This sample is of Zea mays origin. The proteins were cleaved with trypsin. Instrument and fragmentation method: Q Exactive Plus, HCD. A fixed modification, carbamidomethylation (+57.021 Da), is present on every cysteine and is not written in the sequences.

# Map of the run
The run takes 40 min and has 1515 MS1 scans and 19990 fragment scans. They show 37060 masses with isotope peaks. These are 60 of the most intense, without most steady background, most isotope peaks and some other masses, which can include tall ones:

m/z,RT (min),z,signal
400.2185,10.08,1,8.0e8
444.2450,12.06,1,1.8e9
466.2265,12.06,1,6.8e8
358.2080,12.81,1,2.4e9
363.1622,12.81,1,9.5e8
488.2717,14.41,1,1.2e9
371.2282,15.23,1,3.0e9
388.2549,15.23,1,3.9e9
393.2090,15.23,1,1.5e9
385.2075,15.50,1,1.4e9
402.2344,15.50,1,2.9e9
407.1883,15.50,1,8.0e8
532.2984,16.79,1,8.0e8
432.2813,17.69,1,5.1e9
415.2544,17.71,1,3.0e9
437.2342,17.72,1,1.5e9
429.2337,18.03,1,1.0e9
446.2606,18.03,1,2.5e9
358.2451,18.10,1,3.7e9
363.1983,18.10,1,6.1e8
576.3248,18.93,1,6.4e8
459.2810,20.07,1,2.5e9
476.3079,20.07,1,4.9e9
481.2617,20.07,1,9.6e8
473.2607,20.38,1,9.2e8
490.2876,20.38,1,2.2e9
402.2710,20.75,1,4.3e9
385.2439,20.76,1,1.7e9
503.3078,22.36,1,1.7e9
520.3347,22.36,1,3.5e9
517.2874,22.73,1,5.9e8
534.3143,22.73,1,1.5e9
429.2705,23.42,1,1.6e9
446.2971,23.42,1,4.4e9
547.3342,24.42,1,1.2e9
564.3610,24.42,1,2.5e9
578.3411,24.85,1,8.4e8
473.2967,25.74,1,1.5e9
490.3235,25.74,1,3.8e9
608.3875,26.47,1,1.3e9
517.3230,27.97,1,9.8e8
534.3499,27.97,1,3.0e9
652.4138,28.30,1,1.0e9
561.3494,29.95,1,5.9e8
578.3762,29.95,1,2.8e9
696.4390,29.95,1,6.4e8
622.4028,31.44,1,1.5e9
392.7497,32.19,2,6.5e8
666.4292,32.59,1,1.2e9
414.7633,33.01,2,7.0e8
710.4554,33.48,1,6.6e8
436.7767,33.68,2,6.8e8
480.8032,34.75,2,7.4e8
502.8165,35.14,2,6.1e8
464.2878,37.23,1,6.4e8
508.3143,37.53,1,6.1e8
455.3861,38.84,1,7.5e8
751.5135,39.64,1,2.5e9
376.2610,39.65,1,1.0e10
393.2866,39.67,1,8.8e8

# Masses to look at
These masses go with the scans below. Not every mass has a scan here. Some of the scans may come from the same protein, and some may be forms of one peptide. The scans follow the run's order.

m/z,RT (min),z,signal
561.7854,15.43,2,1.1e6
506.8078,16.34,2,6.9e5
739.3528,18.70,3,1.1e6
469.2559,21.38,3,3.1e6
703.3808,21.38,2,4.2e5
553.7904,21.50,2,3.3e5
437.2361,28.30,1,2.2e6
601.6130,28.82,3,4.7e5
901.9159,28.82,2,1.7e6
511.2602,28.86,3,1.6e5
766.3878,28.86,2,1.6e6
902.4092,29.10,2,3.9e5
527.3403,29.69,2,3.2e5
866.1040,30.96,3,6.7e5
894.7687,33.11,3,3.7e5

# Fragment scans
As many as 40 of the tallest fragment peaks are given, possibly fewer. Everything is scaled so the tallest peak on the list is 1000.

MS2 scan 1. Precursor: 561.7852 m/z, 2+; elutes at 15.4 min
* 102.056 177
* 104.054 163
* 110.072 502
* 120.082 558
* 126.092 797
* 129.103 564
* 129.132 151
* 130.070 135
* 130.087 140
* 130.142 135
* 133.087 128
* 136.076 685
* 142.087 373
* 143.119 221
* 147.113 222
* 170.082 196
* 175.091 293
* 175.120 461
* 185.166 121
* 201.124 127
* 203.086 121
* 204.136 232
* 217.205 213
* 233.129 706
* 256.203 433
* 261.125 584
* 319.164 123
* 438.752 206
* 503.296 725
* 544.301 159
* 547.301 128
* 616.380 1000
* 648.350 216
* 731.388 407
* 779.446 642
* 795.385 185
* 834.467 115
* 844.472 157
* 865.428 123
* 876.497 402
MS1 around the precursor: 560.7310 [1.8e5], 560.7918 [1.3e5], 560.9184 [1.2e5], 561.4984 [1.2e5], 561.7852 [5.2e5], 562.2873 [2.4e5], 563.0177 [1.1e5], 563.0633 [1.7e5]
Possible identities:
1) K(+86.00)LM(+15.99)TFAGPR, probability 90%
Protein: NAD(P)-binding Rossmann-fold superfamily protein (LOC100192036, B4FB27)
Peak labels:
104.054,imm. M
120.082,imm. F
175.120,y1
547.301,y5
648.350,y6
731.388,y7-64
795.385,y7
844.472,y8-64

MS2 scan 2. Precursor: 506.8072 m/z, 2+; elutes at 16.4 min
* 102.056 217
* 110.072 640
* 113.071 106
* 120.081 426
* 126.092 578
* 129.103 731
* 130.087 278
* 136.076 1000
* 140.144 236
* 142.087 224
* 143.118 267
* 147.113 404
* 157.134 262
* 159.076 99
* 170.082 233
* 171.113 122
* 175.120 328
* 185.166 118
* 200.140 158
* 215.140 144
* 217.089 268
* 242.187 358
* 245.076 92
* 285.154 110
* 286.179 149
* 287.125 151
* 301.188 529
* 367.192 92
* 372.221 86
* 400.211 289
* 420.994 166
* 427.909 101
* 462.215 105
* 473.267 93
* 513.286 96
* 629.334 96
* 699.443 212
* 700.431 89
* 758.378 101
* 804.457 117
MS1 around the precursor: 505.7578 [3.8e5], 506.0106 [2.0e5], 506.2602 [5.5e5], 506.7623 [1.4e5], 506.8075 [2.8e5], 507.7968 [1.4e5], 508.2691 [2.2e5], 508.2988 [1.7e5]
Possible identities:
1) K(+86.00)VLITAPGK, probability 95%
Protein: Glyceraldehyde-3-phosphate dehydrogenase A, chloroplastic (GAPA, P09315)
Peak labels:
129.103,y1-18
130.087,y1-17
147.113,y1
286.179,a2
301.188,y3
372.221,y4
699.443,y7

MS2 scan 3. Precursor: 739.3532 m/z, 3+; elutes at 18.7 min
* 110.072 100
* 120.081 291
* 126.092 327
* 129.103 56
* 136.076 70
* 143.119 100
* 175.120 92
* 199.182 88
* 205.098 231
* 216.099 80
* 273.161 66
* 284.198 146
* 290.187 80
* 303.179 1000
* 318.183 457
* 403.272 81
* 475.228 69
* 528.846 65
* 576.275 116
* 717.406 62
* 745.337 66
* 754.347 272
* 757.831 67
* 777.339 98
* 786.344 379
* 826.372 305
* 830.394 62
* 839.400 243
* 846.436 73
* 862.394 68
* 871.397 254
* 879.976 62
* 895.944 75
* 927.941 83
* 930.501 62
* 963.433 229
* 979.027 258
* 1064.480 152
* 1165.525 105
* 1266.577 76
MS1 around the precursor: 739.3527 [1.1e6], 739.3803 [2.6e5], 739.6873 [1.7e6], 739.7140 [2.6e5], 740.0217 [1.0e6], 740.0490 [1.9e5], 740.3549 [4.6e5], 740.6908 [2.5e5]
Possible identities:
1) FGIIK(+86.00)GTM(+15.99)TTTHSYTGDQR, probability 99%
Protein: Glyceraldehyde-3-phosphate dehydrogenase A, chloroplastic (GAPA, P09315)
Peak labels:
110.072,imm. H
120.081,imm. F
136.076,imm. Y
175.120,y1
205.098,b2
284.198,internal GII
290.187,a3
303.179,y2
318.183,b3
475.228,y4
576.275,y5
754.347,y14-64(2+)
757.831,y13(2+)
777.339,y14-18(2+)
786.344,y14(2+)
826.372,y7
963.433,y8
1064.480,y9
1165.525,y10
1266.577,y11

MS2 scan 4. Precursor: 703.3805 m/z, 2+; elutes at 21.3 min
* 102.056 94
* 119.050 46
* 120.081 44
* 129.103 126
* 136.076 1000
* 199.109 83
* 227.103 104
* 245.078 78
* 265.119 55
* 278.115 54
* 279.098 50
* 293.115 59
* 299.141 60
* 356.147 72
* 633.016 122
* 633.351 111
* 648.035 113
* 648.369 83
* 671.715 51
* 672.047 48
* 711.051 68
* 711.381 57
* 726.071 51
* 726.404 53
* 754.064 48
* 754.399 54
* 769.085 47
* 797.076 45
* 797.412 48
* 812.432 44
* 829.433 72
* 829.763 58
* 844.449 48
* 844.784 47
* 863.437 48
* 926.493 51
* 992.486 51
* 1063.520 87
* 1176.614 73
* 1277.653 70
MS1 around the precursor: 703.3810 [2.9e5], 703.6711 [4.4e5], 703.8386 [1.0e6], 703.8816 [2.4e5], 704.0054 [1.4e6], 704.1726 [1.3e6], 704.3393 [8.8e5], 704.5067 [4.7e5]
Possible identities:
1) KTLAEEVNQAFR, probability 90%
Protein: Glyceraldehyde-3-phosphate dehydrogenase A, chloroplastic (GAPA, P09315)
Peak labels:
102.056,imm. E
120.081,imm. F
754.399,b7-17
863.437,y7
992.486,y8
1063.520,y9
1176.614,y10
1277.653,y11

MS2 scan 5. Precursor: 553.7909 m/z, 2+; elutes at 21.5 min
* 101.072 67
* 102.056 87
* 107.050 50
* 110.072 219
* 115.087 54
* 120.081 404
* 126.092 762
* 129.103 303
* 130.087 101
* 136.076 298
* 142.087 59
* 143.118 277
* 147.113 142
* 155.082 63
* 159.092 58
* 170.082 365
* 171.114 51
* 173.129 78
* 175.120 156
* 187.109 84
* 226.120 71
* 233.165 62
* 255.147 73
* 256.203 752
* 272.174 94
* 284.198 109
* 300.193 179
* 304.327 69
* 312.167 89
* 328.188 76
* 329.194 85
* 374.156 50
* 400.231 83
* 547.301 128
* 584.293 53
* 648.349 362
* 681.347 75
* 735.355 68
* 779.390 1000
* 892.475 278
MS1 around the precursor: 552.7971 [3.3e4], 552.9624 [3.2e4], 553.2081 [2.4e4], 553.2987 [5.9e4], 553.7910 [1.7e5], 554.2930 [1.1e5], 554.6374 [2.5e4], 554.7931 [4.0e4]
Compared with scan 1, the neutral mass is about 15.99 Da lighter. Shared peaks include scan 1's y1, y5 and y6. Shifted by that mass: scan 1's y7 to 779.390.
Possible identities:
1) K(+86.00)LMTFAGPR, probability 99%
Protein: NAD(P)-binding Rossmann-fold superfamily protein (LOC100192036, B4FB27)
Peak labels:
120.081,imm. F
155.082,internal GP
175.120,y1
187.109,a1
226.120,internal AGP
255.147,y2-17
272.174,y2
300.193,a2
312.167,y3-17
328.188,b2
329.194,y3
400.231,y4
547.301,y5
648.349,y6
779.390,y7
892.475,y8

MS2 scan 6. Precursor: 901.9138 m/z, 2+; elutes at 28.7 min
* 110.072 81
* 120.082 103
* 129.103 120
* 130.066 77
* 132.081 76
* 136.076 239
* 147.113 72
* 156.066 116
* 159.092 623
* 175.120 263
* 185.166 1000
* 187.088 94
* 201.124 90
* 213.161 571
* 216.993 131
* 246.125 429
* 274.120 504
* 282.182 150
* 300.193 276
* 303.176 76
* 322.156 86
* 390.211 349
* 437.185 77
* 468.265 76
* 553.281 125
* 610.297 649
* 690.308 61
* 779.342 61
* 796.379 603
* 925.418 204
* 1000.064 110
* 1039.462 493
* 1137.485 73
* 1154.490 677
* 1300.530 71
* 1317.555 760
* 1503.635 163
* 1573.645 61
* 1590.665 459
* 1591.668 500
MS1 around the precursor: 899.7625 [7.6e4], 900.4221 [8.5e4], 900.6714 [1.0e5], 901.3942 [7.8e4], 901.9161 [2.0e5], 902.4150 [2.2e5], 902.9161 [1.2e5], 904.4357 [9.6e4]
Possible identities:
1) VISWYDNEWGYSQR, probability 99%
Protein: Glyceraldehyde-3-phosphate dehydrogenase A, chloroplastic (GAPA, P09315)
Peak labels:
136.076,imm. Y
159.092,imm. W
175.120,y1
185.166,a2
201.124,internal IS
213.161,b2
246.125,internal SW-28
274.120,internal SW
282.182,b3-18
300.193,b3
303.176,y2
390.211,y3
437.185,internal SWY
468.265,b4-18
553.281,y4
610.297,y5
796.379,y6
925.418,y7
1039.462,y8
1154.490,y9
1300.530,y10-17
1317.555,y10
1503.635,y11
1573.645,y12-17
1590.665,y12
1591.668,y12 isotope

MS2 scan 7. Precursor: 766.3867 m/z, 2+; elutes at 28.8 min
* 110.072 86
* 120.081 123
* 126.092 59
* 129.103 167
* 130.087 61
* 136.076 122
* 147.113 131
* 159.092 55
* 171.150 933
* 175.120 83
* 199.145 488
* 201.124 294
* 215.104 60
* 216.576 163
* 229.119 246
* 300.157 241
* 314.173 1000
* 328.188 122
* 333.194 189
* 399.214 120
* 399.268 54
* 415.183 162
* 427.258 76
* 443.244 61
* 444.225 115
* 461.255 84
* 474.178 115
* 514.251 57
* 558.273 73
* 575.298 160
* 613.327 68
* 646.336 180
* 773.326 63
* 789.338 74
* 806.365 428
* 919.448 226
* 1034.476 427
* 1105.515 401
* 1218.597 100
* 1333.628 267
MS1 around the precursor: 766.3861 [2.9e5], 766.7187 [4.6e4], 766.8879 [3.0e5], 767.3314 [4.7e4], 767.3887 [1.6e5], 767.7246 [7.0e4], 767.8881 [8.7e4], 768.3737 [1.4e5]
Possible identities:
1) VVDLADICANQWK, probability 99%
Protein: Glyceraldehyde-3-phosphate dehydrogenase A, chloroplastic (GAPA, P09315)
Peak labels:
129.103,y1-18
130.087,y1-17
147.113,y1
159.092,imm. W
171.150,a2
199.145,b2
201.124,internal DL-28
215.104,internal VD
229.119,internal DL
300.157,internal DLA
314.173,b3
328.188,internal VDL
333.194,y2
399.268,a4
415.183,internal DLAD
427.258,b4
443.244,y3-18
444.225,y3-17
461.255,y3
474.178,internal CANQ
558.273,y4-17
575.298,y4
613.327,b6
646.336,y5
789.338,y6-17
806.365,y6
919.448,y7
1034.476,y8
1105.515,y9
1218.597,y10
1333.628,y11

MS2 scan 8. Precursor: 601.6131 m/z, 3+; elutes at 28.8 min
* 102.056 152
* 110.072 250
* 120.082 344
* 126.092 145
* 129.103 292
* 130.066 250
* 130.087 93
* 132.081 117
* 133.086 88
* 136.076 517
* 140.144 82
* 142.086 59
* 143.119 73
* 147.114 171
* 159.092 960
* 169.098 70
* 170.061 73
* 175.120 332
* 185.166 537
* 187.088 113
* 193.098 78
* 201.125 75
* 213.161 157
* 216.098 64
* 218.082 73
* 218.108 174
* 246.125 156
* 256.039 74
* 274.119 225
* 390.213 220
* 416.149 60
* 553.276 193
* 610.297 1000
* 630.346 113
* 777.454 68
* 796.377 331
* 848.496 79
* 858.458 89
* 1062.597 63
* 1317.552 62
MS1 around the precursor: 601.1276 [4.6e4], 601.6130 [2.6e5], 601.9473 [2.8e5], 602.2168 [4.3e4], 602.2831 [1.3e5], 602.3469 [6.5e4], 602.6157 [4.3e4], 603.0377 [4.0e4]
The same neutral mass as scan 6, at another charge and at about the same time. The peaks in common include scan 6's b2, y1, y3, y4, y5, y6 and y10.
Possible identities:
1) VISWYDNEWGYSQR, probability 99%
Protein: Glyceraldehyde-3-phosphate dehydrogenase A, chloroplastic (GAPA, P09315)
Peak labels:
102.056,imm. E
136.076,imm. Y
159.092,imm. W
175.120,y1
185.166,a2
201.125,internal IS
213.161,b2
216.098,internal SQ
246.125,internal SW-28
274.119,internal SW
390.213,y3
553.276,y4
610.297,y5
796.377,y6
1317.552,y10

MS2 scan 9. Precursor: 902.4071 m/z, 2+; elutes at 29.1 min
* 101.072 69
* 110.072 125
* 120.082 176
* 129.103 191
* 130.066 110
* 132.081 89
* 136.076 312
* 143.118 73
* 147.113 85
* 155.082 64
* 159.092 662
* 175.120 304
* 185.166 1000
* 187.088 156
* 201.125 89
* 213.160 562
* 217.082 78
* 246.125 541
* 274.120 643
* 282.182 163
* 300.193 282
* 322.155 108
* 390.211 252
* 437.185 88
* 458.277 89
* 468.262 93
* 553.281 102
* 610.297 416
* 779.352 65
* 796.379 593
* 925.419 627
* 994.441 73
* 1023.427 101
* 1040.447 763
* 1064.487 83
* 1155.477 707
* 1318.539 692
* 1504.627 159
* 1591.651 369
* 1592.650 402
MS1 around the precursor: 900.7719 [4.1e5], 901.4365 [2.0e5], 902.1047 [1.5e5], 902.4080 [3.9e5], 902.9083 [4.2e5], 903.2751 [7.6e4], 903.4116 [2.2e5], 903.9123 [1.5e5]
Compared with scan 8, this peptide measures about 0.98 Da heavier. Recurring here: that scan's b2, y1, y3, y4, y5 and y6. Shifted by that mass: that scan's y10 to 1318.539.
Possible identities:
1) VISWYDN(+0.98)EWGYSQR, probability 99%
Protein: Glyceraldehyde-3-phosphate dehydrogenase A, chloroplastic (GAPA, P09315)
Peak labels:
101.072,imm. Q
136.076,imm. Y
159.092,imm. W
175.120,y1
185.166,a2
201.125,internal IS
213.160,b2
246.125,internal SW-28
274.120,internal SW
282.182,b3-18
300.193,b3
390.211,y3
437.185,internal SWY
468.262,b4-18
553.281,y4
610.297,y5
779.352,y6-17
796.379,y6
925.419,y7
1023.427,y8-17
1040.447,y8
1155.477,y9
1318.539,y10
1504.627,y11
1591.651,y12
1592.650,y12 isotope

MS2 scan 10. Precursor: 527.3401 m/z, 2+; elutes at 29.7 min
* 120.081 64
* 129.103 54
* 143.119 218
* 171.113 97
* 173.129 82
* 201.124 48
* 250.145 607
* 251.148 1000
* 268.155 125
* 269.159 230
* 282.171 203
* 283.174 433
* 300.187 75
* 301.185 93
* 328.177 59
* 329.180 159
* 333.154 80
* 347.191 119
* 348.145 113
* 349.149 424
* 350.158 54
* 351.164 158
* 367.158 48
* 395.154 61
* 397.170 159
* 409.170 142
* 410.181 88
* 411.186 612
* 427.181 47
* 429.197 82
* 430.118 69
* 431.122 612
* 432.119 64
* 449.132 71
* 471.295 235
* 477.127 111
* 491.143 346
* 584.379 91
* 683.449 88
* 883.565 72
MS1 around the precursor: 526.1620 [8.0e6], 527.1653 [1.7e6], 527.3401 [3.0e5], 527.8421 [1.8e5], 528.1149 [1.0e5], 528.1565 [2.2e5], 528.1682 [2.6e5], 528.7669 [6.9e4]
Possible identities:
1) AVSLVLPNLK, probability 90%
Protein: Glyceraldehyde-3-phosphate dehydrogenase A, chloroplastic (GAPA, P09315)
Peak labels:
129.103,y1-18
143.119,a2
171.113,b2
471.295,y4
584.379,y5
683.449,y6
883.565,y8

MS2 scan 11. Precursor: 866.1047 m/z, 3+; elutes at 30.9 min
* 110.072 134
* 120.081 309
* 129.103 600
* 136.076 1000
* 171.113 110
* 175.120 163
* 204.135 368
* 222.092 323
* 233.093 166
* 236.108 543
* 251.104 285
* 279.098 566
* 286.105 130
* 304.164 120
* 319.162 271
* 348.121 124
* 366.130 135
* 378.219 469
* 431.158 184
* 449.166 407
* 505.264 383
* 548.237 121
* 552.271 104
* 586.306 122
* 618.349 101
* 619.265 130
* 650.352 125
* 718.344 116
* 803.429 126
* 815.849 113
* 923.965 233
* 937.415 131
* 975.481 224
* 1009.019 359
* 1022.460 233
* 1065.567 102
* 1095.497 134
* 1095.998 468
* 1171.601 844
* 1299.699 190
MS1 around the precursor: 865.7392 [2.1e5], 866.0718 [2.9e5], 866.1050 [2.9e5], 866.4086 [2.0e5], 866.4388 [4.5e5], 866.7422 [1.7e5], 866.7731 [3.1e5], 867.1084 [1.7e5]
Possible identities:
1) YDSTLGIFDADVKPVGDNAISVDGK, probability 99%
Protein: Glyceraldehyde-3-phosphate dehydrogenase A, chloroplastic (GAPA, P09315)
Peak labels:
120.081,imm. F
129.103,y1-18
136.076,imm. Y
171.113,internal LG
204.135,y2
251.104,a2
279.098,b2
319.162,y3
348.121,b3-18
366.130,b3
449.166,b4-18
505.264,y5
586.306,y12(2+)
618.349,y6
650.352,y13(2+)
803.429,y8
923.965,y18(2+)
975.481,y10
1009.019,y20(2+)
1065.567,y21(2+)
1171.601,y12
1299.699,y13

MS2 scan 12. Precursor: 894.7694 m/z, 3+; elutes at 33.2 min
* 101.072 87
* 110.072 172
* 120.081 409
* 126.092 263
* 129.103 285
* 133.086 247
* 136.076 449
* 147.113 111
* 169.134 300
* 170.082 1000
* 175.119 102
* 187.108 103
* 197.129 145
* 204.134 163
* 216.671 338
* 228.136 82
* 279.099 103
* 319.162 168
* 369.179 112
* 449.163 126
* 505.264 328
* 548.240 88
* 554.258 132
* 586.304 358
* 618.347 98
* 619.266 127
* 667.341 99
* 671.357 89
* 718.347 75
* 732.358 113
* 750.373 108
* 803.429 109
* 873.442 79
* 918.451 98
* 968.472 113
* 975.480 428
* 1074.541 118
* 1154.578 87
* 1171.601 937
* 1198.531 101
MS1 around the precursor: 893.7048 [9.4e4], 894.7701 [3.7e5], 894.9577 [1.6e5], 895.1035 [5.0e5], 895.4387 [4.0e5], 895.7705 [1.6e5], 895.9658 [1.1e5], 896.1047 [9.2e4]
Compared with scan 11, the neutral mass is about 85.99 Da heavier. Shared peaks include scan 11's y2, y3, y5, y6, y8, y10, y12 and y12(2+).
Possible identities:
1) YDSTLGIFDADVK(+86.00)PVGDNAISVDGK, probability 99%
Protein: Glyceraldehyde-3-phosphate dehydrogenase A, chloroplastic (GAPA, P09315)
Peak labels:
120.081,imm. F
129.103,y1-18
136.076,imm. Y
147.113,y1
169.134,internal PV-28
187.108,y2-17
197.129,internal PV
204.134,y2
279.099,b2
319.162,y3
369.179,internal PVGD
449.163,internal FDAD
505.264,y5
554.258,internal PVGDNA
586.304,y12(2+)
618.347,y6
732.358,b7-18
750.373,b7
803.429,y8
918.451,y9
975.480,y10
1074.541,y11
1154.578,y12-17
1171.601,y12
1198.531,b11

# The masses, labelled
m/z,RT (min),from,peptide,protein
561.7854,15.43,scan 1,K(+86.00)LM(+15.99)TFAGPR,NAD(P)-binding Rossmann-fold superfamily protein (B4FB27)
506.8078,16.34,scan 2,K(+86.00)VLITAPGK,GAPA
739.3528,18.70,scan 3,FGIIK(+86.00)GTM(+15.99)TTTHSYTGDQR,GAPA
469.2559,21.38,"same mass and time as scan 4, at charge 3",KTLAEEVNQAFR,GAPA
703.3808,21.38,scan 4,KTLAEEVNQAFR,GAPA
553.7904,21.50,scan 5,K(+86.00)LMTFAGPR,NAD(P)-binding Rossmann-fold superfamily protein (B4FB27)
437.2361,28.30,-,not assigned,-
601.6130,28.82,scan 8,VISWYDNEWGYSQR,GAPA
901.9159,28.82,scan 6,VISWYDNEWGYSQR,GAPA
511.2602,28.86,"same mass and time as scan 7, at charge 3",VVDLADICANQWK,GAPA
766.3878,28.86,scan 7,VVDLADICANQWK,GAPA
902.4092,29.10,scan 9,VISWYDN(+0.98)EWGYSQR,GAPA
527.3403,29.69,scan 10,AVSLVLPNLK,GAPA
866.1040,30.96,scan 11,YDSTLGIFDADVKPVGDNAISVDGK,GAPA
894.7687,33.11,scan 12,YDSTLGIFDADVK(+86.00)PVGDNAISVDGK,GAPA

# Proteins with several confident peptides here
- Scans 2, 3, 4, 6, 7, 8, 9, 10, 11 and 12: 7 peptides of Glyceraldehyde-3-phosphate dehydrogenase A, chloroplastic (GAPA, P09315). These scans cover residues 115-139, 185-193, 236-254, 283-292, 319-330 and 377-403 of its 403 residues.